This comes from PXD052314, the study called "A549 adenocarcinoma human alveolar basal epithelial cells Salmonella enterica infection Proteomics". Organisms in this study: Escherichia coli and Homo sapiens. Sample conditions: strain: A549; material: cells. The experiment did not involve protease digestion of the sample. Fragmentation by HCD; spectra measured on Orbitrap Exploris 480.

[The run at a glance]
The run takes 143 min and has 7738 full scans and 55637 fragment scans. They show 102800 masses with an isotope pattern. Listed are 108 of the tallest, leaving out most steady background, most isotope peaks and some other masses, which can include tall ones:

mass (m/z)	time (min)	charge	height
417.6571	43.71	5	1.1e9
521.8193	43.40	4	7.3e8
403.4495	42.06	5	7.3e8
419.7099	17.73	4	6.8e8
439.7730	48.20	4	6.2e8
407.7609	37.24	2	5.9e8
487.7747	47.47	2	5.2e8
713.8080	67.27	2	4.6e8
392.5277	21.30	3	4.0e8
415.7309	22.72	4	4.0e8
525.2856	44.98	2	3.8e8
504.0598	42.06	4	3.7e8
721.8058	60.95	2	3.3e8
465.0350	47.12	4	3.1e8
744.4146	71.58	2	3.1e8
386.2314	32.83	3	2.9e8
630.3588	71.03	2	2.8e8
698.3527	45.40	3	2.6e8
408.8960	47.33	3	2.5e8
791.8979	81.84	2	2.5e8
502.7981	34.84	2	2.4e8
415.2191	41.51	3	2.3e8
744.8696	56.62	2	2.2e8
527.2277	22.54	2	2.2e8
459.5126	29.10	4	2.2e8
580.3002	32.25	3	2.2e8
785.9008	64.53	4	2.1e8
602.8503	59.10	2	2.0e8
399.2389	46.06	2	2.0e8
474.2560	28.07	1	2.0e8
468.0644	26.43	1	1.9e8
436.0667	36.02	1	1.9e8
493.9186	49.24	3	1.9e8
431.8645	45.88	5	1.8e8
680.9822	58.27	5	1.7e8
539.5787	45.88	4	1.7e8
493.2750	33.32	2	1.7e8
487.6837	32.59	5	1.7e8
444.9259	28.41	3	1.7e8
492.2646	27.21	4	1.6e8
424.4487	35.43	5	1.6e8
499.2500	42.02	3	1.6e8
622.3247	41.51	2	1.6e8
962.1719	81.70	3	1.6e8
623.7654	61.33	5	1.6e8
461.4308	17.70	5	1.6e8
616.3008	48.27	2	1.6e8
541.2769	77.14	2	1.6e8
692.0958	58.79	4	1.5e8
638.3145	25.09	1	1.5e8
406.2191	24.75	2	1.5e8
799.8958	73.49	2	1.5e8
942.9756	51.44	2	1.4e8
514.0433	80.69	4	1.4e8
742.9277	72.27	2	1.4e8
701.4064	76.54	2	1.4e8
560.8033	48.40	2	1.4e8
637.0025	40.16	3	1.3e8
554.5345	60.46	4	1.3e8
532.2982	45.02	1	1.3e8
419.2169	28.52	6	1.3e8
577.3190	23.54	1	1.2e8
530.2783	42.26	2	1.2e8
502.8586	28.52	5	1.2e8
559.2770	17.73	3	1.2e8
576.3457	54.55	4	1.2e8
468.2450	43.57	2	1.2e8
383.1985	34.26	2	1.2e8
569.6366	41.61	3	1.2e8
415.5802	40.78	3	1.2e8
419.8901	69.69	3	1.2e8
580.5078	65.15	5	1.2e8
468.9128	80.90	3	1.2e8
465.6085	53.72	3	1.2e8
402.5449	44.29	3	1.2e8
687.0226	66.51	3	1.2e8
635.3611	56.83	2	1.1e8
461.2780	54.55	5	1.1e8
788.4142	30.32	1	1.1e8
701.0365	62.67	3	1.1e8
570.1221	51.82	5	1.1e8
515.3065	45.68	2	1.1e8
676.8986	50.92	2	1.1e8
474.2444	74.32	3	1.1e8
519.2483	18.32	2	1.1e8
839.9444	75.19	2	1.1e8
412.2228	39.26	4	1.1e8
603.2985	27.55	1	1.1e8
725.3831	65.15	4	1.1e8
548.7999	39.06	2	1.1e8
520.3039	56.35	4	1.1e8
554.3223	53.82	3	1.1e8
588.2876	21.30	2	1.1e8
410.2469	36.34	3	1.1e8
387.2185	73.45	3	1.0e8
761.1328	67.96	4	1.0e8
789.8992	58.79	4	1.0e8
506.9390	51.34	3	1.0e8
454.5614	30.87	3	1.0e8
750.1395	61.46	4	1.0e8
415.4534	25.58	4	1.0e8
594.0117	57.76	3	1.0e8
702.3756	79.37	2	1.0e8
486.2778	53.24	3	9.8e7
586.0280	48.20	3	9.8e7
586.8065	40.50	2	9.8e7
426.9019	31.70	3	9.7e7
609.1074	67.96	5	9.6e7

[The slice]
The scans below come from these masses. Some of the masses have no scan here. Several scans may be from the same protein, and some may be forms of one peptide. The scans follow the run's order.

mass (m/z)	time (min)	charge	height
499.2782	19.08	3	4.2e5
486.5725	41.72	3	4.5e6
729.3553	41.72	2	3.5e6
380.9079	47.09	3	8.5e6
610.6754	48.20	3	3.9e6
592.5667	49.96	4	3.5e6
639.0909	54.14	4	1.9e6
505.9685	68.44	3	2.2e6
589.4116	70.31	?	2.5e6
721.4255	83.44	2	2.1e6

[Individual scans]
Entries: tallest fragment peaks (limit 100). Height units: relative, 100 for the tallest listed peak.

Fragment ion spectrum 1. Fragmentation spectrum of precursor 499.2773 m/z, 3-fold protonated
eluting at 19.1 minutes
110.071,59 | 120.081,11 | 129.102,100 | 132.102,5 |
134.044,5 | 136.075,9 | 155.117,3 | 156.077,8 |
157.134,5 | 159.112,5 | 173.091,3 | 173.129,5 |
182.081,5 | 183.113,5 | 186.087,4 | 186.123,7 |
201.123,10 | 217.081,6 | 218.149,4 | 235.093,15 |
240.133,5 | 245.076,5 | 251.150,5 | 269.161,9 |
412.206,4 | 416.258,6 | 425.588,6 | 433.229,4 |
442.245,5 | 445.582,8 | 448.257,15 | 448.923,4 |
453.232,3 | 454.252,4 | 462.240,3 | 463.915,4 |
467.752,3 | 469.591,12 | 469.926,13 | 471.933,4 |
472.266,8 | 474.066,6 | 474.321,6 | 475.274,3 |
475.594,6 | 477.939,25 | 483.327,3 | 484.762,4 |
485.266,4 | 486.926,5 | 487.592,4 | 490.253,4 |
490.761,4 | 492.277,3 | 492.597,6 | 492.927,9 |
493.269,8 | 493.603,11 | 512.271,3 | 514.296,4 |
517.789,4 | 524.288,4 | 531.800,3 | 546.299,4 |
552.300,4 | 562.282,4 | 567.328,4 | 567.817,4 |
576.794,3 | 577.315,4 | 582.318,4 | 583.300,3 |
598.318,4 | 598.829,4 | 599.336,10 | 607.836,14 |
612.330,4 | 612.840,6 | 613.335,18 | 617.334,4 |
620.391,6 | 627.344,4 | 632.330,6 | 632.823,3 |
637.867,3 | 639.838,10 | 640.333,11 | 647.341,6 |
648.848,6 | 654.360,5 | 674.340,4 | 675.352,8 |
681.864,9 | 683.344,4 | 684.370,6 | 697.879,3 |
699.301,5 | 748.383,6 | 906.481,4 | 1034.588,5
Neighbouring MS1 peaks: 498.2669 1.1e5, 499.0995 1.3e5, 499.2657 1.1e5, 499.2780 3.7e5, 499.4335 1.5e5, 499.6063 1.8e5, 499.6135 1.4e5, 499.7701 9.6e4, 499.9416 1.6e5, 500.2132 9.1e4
Ion assignments: 110.071 = imm(H) | 134.044 = y_1 | 183.113 = b_2-NH3 | 217.081 = y_2-H2O | 235.093 = y_2 | 483.327 = b_5 | 493.269 = precursor-H2O(3+) | 493.603 = precursor-NH3(3+) | 517.789 = b_10(2+) | 583.300 = y_11-H2O(2+) | 620.391 = b_6 | 639.838 = y_12-H2O(2+) | 640.333 = y_12-NH3(2+) | 647.341 = y_6 | 648.848 = y_12(2+) | 675.352 = y_13-H2O(2+) | 684.370 = y_13(2+) | 748.383 = y_7 | 1034.588 = b_10
Likeliest peptide: KALGIHQTGQKVTD
Confidence: 0.99
Source protein: Transcriptional regulator QRICH1 (QRICH1, Q2TAL8)

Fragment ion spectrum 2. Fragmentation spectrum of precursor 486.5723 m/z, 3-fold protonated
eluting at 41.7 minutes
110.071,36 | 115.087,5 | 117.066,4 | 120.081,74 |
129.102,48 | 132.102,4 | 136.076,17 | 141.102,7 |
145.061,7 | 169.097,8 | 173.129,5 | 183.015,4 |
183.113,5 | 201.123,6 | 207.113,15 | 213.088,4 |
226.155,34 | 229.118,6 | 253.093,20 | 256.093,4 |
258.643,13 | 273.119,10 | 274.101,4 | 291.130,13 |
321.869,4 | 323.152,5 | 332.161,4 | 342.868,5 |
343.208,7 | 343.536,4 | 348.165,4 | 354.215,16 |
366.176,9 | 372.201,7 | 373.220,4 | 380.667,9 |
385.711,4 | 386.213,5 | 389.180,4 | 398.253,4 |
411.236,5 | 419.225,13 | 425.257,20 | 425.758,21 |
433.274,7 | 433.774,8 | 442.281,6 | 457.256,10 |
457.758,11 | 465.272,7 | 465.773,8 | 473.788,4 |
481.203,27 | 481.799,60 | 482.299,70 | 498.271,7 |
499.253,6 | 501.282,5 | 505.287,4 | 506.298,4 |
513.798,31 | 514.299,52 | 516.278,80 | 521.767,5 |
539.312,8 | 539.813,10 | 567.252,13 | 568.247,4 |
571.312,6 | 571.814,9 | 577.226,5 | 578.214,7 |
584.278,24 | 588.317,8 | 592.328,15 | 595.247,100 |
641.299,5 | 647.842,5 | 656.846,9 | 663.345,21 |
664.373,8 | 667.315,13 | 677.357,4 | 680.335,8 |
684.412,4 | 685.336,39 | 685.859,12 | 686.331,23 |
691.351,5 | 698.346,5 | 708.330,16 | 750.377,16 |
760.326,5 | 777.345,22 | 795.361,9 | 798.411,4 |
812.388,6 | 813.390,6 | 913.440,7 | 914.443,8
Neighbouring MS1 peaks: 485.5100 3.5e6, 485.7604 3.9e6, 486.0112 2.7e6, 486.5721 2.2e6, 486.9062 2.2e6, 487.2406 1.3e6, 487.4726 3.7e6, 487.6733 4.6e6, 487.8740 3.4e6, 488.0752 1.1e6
Ion assignments: 110.071 = imm(H) | 120.081 = imm(F) | 145.061 = y_2-H2O | 253.093 = b_2 | 258.643 = y_5(2+) | 273.119 = y_3-H2O | 274.101 = y_3-NH3 | 291.130 = y_3 | 332.161 = internal SFP | 348.165 = b_3-H2O | 354.215 = internal PKQ | 366.176 = b_3 | 389.180 = b_7-H2O(2+) | 411.236 = internal PKQG | 419.225 = y_4 | 481.203 = b_4 | 498.271 = y_5-H2O | 499.253 = y_5-NH3 | 501.282 = internal FPKQ | 516.278 = y_5 | 567.252 = a_5 | 578.214 = b_5-NH3 | 595.247 = b_5 | 663.345 = y_6 | 680.335 = a_6 | 708.330 = b_6 | 750.377 = y_7 | 777.345 = b_7-H2O | 795.361 = b_7
Likeliest peptide: HDLDNISFPKQGS
Confidence: 0.99
Source protein: Proteasome subunit beta type-2 (PSMB2, P49721)
Probably mixed in: TNRPDTLDPALM(+15.99)RPGRL (4+), giving 132.102 = y_1 | 372.201 = b_3 | 584.278 = b_5 | 798.411 = b_7 | 913.440 = b_8

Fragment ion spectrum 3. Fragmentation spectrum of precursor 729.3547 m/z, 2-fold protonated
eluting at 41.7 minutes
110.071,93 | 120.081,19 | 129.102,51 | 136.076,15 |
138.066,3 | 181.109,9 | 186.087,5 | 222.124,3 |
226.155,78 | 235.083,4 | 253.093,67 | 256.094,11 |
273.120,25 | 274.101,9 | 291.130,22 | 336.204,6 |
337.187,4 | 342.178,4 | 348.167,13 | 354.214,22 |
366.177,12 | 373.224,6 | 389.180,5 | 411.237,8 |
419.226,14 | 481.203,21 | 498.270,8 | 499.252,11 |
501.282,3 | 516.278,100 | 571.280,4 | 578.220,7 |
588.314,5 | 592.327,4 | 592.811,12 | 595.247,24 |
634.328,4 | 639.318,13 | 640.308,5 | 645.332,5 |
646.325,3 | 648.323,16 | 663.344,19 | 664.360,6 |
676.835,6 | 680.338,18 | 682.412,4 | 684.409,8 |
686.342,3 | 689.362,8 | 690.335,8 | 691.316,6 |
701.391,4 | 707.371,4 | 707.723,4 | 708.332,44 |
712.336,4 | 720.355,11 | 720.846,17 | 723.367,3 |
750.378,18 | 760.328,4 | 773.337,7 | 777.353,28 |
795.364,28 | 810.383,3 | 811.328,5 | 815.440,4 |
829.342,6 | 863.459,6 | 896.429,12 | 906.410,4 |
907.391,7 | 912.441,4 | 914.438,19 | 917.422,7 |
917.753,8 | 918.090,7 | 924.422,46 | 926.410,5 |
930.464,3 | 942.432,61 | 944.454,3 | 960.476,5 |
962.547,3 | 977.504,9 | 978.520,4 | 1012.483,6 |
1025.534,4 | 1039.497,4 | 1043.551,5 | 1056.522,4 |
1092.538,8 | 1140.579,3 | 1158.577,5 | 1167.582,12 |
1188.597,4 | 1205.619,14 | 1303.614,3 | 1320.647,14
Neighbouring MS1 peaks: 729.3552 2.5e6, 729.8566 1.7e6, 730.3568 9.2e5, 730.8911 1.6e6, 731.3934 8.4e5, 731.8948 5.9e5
Same neutral mass as scan 2, in a different charge state and at about the same time. The peaks in common include that scan's b_5, b_6, b_7, y_3, y_4, y_5, y_6 and y_7.
Ion assignments: 110.071 = imm(H) | 120.081 = imm(F) | 186.087 = internal QG | 226.155 = internal PK | 235.083 = b_2-H2O | 253.093 = b_2 | 273.120 = y_3-H2O | 274.101 = y_3-NH3 | 291.130 = y_3 | 348.167 = b_3-H2O | 354.214 = internal PKQ | 366.177 = b_3 | 373.224 = internal FPK | 389.180 = b_7-H2O(2+) | 411.237 = internal PKQG | 419.226 = y_4 | 481.203 = b_4 | 498.270 = y_5-H2O | 499.252 = y_5-NH3 | 501.282 = internal FPKQ | 516.278 = y_5 | 578.220 = b_5-NH3 | 595.247 = b_5 | 639.318 = b_11-H2O(2+) | 645.332 = y_6-H2O | 646.325 = y_6-NH3 | 648.323 = b_11(2+) | 663.344 = y_6 | 676.835 = b_12(2+) | 680.338 = a_6 | 708.332 = b_6 | 720.355 = precursor-H2O(2+) | 720.846 = precursor-NH3(2+) | 750.378 = y_7 | 777.353 = b_7-H2O | 795.364 = b_7 | 863.459 = y_8 | 914.438 = a_8 | 924.422 = b_8-H2O | 942.432 = b_8 | 960.476 = y_9-NH3 | 977.504 = y_9 | 1092.538 = y_10 | 1167.582 = b_10 | 1188.597 = y_11-NH3 | 1205.619 = y_11 | 1303.614 = y_12-NH3 | 1320.647 = y_12
Likeliest peptide: HDLDNISFPKQGS
Confidence: 0.99
Source protein: Proteasome subunit beta type-2 (PSMB2, P49721)

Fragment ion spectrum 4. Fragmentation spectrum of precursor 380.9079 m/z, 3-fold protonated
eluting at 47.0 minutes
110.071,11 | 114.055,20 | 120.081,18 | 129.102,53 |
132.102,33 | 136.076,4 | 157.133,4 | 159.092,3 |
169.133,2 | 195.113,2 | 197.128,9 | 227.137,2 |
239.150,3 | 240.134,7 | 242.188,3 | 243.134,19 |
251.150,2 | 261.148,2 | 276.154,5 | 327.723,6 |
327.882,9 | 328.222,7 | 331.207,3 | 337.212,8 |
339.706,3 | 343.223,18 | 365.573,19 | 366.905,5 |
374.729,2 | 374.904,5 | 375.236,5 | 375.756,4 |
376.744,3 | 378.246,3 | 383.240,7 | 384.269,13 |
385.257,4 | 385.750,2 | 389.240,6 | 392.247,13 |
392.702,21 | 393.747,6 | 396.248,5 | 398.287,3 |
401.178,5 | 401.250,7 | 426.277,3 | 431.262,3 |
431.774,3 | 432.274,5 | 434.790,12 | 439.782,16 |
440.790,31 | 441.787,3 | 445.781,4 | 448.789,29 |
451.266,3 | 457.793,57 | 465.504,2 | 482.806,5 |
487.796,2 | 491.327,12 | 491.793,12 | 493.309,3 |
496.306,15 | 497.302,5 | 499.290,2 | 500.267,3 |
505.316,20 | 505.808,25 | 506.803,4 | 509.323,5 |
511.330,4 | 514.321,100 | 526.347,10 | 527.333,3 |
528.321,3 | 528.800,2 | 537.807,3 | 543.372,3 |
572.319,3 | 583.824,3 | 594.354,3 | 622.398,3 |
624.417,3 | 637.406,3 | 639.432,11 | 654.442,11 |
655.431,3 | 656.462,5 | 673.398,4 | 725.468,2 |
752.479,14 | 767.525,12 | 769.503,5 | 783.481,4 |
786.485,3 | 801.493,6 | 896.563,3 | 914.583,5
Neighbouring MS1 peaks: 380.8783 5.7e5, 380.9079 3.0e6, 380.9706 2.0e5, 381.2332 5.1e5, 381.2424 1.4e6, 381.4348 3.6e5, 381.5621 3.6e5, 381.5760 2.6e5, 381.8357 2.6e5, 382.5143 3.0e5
Ion assignments: 114.055 = b_1 | 132.102 = y_1 | 227.137 = b_2 | 243.134 = y_2-H2O | 261.148 = y_2 | 343.223 = y_8(3+) | 374.904 = precursor-H2O(3+) | 375.236 = precursor-NH3(3+) | 376.744 = b_6(2+) | 389.240 = y_3 | 393.747 = y_6(2+) | 398.287 = internal LKR | 432.274 = b_7-NH3(2+) | 440.790 = b_7(2+) | 448.789 = y_7-H2O(2+) | 457.793 = y_7(2+) | 496.306 = b_8-H2O(2+) | 499.290 = y_4-H2O | 500.267 = y_4-NH3 | 505.316 = b_8(2+) | 511.330 = b_4 | 526.347 = internal KRIQ | 624.417 = b_5 | 752.479 = b_6 | 786.485 = y_6 | 896.563 = y_7-H2O | 914.583 = y_7
Likeliest peptide: (+42.01)-ALKRIQKEL
Confidence: 0.99
Source protein: Ubiquitin-conjugating enzyme E2 D4 (UBE2D4, Q9Y2X8) (or a close relative)

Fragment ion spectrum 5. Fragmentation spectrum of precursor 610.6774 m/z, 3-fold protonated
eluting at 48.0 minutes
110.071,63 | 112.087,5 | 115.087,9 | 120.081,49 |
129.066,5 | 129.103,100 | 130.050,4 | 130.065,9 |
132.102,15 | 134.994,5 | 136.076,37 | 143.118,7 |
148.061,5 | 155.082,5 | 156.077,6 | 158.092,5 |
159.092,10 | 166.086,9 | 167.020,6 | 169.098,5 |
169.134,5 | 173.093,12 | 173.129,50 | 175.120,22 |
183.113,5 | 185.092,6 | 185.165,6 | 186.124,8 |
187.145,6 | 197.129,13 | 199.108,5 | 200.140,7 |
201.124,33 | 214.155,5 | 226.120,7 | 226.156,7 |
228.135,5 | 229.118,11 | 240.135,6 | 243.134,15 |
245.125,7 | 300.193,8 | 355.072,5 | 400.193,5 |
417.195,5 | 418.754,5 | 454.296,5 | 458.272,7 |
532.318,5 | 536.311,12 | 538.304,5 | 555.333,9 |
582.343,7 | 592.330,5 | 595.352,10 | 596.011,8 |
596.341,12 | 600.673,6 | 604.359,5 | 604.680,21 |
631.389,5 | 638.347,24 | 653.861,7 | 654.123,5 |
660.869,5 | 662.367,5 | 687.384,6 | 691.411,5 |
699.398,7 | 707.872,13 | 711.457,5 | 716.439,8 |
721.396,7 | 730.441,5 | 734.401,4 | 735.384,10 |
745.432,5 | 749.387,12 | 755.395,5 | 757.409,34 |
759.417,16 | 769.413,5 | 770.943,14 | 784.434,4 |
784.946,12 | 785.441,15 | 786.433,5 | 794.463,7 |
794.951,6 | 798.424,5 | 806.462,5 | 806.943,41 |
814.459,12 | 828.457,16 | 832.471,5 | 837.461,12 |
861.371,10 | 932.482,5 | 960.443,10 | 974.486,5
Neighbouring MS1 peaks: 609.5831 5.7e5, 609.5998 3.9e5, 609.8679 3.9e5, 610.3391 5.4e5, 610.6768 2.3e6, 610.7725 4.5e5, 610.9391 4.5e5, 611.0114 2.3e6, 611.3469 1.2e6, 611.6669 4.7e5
Ion assignments: 112.087 = imm(R-NH3) | 120.081 = imm(F) | 158.092 = y_1-NH3 | 173.129 = a_2 | 175.120 = y_1 | 183.113 = b_2-H2O | 201.124 = b_2 | 245.125 = y_2-NH3 | 300.193 = b_3 | 458.272 = y_4 | 536.311 = b_9(2+) | 538.304 = y_5-NH3 | 555.333 = y_5 | 604.680 = precursor-H2O(3+) | 638.347 = b_11(2+) | 707.872 = y_12-NH3(2+) | 757.409 = y_13-NH3(2+) | 759.417 = y_7 | 784.946 = b_14(2+) | 806.462 = y_14-H2O(2+) | 806.943 = y_14-NH3(2+) | 828.457 = b_15(2+)
Likeliest peptide: SLVVRTMQRFGPPVSR
Confidence: 0.90
Source protein: EKC/KEOPS complex subunit LAGE3 (LAGE3, Q14657)

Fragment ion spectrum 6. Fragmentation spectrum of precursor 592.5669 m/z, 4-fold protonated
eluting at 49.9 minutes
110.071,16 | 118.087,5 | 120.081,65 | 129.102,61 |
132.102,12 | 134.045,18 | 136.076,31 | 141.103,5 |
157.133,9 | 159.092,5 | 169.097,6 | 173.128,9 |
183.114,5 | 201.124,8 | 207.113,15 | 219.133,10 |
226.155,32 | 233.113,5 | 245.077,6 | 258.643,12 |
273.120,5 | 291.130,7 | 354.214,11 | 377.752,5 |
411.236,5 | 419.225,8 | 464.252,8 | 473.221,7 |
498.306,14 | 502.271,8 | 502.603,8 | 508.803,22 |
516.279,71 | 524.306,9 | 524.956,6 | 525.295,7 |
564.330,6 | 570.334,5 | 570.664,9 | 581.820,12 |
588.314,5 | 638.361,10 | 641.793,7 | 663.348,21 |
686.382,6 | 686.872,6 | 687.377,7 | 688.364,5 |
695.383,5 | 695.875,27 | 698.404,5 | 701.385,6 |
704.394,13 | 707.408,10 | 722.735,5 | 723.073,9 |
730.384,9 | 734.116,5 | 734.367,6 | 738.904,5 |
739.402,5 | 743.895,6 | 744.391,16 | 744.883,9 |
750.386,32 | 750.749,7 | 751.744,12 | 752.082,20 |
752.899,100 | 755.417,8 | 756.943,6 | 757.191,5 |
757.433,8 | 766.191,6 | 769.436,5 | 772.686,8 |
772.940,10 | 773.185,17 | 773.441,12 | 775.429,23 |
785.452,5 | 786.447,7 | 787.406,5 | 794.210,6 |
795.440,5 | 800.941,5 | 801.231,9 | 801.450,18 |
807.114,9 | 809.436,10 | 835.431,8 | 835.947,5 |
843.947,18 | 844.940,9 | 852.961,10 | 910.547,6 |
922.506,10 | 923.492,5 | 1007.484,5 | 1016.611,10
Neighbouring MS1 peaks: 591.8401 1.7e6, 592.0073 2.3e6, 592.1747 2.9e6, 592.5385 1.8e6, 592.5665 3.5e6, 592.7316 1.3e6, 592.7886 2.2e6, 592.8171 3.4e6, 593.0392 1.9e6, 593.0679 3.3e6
Compared with scan 2, the neutral mass is about 909.54 Da heavier. Recurring here: scan 2's y_3, y_4, y_5, y_5(2+), y_6 and y_7.
Ion assignments: 110.071 = imm(H) | 120.081 = imm(F) | 173.128 = internal IS-CO | 183.114 = internal IS-H2O | 201.124 = internal IS | 226.155 = internal PK | 258.643 = y_5(2+) | 273.120 = y_3-H2O | 291.130 = y_3 | 354.214 = internal PKQ | 411.236 = internal PKQG | 419.225 = y_4 | 464.252 = b_12(3+) | 498.306 = b_4 | 502.271 = b_13(3+) | 502.603 = b_13(3+)+i | 516.279 = y_5 | 524.306 = b_9(2+) | 581.820 = b_10(2+) | 588.314 = precursor-NH3(4+) | 638.361 = b_11(2+) | 663.348 = y_6 | 686.872 = b_12-H2O(2+) | 687.377 = b_12-H2O(2+)+i | 695.875 = b_12(2+) | 743.895 = b_13-H2O(2+) | 744.391 = b_13-NH3(2+) | 750.386 = y_7 | 752.899 = b_13(2+) | 809.436 = b_14(2+) | 843.947 = b_15-H2O(2+) | 852.961 = b_15(2+) | 910.547 = b_8
Likeliest peptide: RIIDKNGIHDLDNISFPKQGS
Confidence: 0.99
Source protein: Proteasome subunit beta type-2 (PSMB2, P49721)

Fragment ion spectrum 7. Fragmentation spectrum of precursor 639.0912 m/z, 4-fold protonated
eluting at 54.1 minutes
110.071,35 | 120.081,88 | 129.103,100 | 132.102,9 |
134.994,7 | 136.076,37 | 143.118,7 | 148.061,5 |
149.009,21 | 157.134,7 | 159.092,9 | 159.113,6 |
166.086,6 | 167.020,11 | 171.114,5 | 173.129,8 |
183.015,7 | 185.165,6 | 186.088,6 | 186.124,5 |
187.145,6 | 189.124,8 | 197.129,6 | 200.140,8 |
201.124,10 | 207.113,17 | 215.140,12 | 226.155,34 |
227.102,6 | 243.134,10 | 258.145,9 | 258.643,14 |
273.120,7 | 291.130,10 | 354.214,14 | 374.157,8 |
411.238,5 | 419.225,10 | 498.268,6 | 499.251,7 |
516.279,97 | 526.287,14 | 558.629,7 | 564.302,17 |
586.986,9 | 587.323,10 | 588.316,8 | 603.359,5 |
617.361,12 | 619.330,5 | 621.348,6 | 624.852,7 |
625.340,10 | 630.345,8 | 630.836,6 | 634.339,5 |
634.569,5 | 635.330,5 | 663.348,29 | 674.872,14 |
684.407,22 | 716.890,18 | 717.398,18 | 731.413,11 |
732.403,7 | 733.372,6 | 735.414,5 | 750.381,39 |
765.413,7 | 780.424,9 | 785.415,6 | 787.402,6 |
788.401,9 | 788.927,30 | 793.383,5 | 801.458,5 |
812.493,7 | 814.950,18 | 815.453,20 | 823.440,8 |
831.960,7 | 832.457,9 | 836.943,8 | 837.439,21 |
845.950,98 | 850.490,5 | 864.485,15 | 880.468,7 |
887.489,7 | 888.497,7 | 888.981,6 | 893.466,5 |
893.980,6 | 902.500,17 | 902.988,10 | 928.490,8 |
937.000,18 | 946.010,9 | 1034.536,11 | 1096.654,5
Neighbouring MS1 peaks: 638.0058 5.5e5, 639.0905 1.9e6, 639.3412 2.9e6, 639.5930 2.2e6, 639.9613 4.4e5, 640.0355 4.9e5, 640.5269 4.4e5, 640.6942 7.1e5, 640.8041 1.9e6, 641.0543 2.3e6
Against scan 6, the neutral mass is about 186.10 Da heavier. Recurring here: scan 6's y_3, y_4, y_5, y_5(2+), y_6 and y_7. Moved by the same mass, divided by the ion's charge: that scan's b_4 to 684.407 (b_6 here), b_8 to 1096.654 (b_10 here), b_9(2+) to 617.361 (b_11(2+) here), b_10(2+) to 674.872 (b_12(2+) here), b_11(2+) to 731.413 (b_13(2+) here).
Ion assignments: 110.071 = imm(H) | 120.081 = imm(F) | 143.118 = internal GI-CO | 159.113 = a_2 | 171.114 = internal GI | 173.129 = internal IS-CO | 186.088 = internal QG | 201.124 = internal IS | 226.155 = internal PK | 258.643 = y_5(2+) | 273.120 = y_3-H2O | 291.130 = y_3 | 354.214 = internal PKQ | 411.238 = internal PKQG | 419.225 = y_4 | 498.268 = y_5-H2O | 499.251 = y_5-NH3 | 516.279 = y_5 | 526.287 = b_14(3+) | 564.302 = b_15(3+) | 617.361 = b_11(2+) | 663.348 = y_6 | 674.872 = b_12(2+) | 684.407 = b_6 | 731.413 = b_13(2+) | 750.381 = y_7 | 788.927 = b_14(2+) | 812.493 = b_7 | 836.943 = b_15-H2O(2+) | 837.439 = b_15-NH3(2+) | 845.950 = b_15(2+) | 893.980 = b_16-NH3(2+) | 902.500 = b_16(2+) | 937.000 = b_17-H2O(2+) | 946.010 = b_17(2+) | 1096.654 = b_10
Likeliest peptide: SVRIIDKNGIHDLDNISFPKQGS
Confidence: 0.99
Source protein: Proteasome subunit beta type-2 (PSMB2, P49721)

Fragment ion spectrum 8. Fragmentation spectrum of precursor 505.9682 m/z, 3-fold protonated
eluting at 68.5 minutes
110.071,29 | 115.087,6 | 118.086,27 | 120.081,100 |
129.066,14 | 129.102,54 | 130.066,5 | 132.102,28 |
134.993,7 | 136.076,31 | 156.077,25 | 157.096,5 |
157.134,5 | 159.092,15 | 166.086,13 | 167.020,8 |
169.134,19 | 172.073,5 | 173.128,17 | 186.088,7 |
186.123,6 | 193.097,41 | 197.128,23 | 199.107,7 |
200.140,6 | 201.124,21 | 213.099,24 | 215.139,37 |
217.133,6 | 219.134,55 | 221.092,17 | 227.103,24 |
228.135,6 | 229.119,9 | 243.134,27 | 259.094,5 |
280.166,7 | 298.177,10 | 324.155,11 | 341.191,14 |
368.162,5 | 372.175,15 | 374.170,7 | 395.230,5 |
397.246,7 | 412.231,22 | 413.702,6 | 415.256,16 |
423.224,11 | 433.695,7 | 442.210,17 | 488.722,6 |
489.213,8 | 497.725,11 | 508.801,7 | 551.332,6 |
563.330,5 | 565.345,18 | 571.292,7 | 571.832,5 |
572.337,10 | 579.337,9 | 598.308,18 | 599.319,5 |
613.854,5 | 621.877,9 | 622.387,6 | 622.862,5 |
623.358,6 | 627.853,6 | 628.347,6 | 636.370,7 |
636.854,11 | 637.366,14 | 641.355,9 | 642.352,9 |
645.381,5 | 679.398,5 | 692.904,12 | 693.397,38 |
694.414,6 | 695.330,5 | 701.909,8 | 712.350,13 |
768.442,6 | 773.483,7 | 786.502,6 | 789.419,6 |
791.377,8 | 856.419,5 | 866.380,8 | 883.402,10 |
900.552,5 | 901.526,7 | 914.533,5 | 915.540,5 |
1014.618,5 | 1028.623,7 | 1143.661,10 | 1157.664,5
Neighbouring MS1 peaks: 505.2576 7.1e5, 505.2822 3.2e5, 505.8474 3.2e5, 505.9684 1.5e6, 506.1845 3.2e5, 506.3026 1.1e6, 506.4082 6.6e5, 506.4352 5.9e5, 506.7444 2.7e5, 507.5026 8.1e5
Ion assignments: 120.081 = imm(F) | 132.102 = y_1 | 215.139 = a_2 | 228.135 = y_2-H2O | 229.119 = y_2-NH3 | 243.134 = b_2 | 372.175 = b_3 | 579.337 = b_9(2+) | 692.904 = b_11(2+) | 693.397 = y_11-NH3(2+) | 701.909 = y_11(2+) | 1014.618 = y_8-NH3 | 1157.664 = b_9
Likeliest peptide: LEELQKRFILNL
Confidence: 0.90
Source protein: Proteasome subunit beta type-2 (PSMB2, P49721)

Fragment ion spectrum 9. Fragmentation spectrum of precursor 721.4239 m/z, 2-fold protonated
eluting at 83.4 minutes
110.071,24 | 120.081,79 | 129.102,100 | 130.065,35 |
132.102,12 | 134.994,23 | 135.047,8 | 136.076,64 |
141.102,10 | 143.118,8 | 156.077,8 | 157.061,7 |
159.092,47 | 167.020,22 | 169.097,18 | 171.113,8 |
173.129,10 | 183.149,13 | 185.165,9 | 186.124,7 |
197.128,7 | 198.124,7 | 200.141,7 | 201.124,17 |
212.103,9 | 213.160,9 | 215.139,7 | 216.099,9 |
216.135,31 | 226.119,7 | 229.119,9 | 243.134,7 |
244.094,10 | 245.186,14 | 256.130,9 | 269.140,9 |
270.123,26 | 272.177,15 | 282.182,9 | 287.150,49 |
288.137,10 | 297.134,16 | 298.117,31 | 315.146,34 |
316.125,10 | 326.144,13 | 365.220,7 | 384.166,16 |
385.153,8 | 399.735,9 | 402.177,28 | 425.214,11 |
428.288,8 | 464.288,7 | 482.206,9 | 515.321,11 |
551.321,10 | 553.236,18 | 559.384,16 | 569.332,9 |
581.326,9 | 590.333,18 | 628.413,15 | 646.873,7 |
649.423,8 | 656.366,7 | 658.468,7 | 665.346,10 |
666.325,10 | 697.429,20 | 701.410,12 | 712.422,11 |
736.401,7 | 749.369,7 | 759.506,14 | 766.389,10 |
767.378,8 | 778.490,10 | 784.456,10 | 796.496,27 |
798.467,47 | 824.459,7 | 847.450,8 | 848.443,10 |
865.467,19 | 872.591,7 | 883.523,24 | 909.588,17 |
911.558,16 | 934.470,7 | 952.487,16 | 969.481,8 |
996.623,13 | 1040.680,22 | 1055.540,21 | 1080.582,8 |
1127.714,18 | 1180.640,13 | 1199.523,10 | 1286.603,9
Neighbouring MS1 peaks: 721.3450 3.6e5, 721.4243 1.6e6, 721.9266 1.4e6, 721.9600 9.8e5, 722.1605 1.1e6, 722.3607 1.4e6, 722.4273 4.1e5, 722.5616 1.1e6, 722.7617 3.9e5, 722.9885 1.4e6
Ion assignments: 132.102 = y_1 | 159.092 = imm(W) | 245.186 = y_2 | 256.130 = internal SPA | 282.182 = internal PAL | 287.150 = a_2 | 297.134 = b_2-H2O | 298.117 = b_2-NH3 | 315.146 = b_2 | 384.166 = b_3-H2O | 385.153 = b_3-NH3 | 402.177 = b_3 | 428.288 = y_8-NH3(2+) | 482.206 = b_4-NH3 | 553.236 = b_5-NH3 | 559.384 = y_5 | 569.332 = internal PALTVS | 590.333 = b_11-H2O(2+) | 646.873 = b_12-H2O(2+) | 665.346 = b_6-H2O | 666.325 = b_6-NH3 | 712.422 = precursor-H2O(2+) | 759.506 = y_7 | 766.389 = b_7-H2O | 767.378 = b_7-NH3 | 865.467 = b_8-H2O | 872.591 = y_8 | 952.487 = b_9-H2O | 1040.680 = y_10 | 1080.582 = b_10-H2O | 1127.714 = y_11 | 1180.640 = b_11-NH3
Likeliest peptide: QWSPALTVSKVLL
Confidence: 0.99
Source protein: Ubiquitin-conjugating enzyme E2 D4 (UBE2D4, Q9Y2X8) (or a close relative)

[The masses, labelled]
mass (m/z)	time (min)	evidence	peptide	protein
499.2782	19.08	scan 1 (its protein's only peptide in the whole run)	KALGIHQTGQKVTD	QRICH1 (rests on one peptide)
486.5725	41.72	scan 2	HDLDNISFPKQGS	PSMB2
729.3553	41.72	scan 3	HDLDNISFPKQGS	PSMB2
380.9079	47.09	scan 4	(+42.01)-ALKRIQKEL	UBE2D4 (or a close relative)
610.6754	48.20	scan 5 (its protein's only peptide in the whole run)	SLVVRTMQRFGPPVSR	LAGE3 (rests on one peptide)
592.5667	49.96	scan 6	RIIDKNGIHDLDNISFPKQGS	PSMB2
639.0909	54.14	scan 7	SVRIIDKNGIHDLDNISFPKQGS	PSMB2
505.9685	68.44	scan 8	LEELQKRFILNL	PSMB2
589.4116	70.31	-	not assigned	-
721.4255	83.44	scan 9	QWSPALTVSKVLL	UBE2D4 (or a close relative)

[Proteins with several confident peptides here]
- Scans 2, 3, 6, 7 and 8: 4 peptides of Proteasome subunit beta type-2 (PSMB2, P49721). These scans cover residues 164-175 and 179-201 of its 201 residues.
- Scans 4 and 9: 2 peptides of Ubiquitin-conjugating enzyme E2 D4 (UBE2D4, Q9Y2X8). These scans cover residues 2-10 and 92-104 of its 147 residues. Each could also come from a close relative.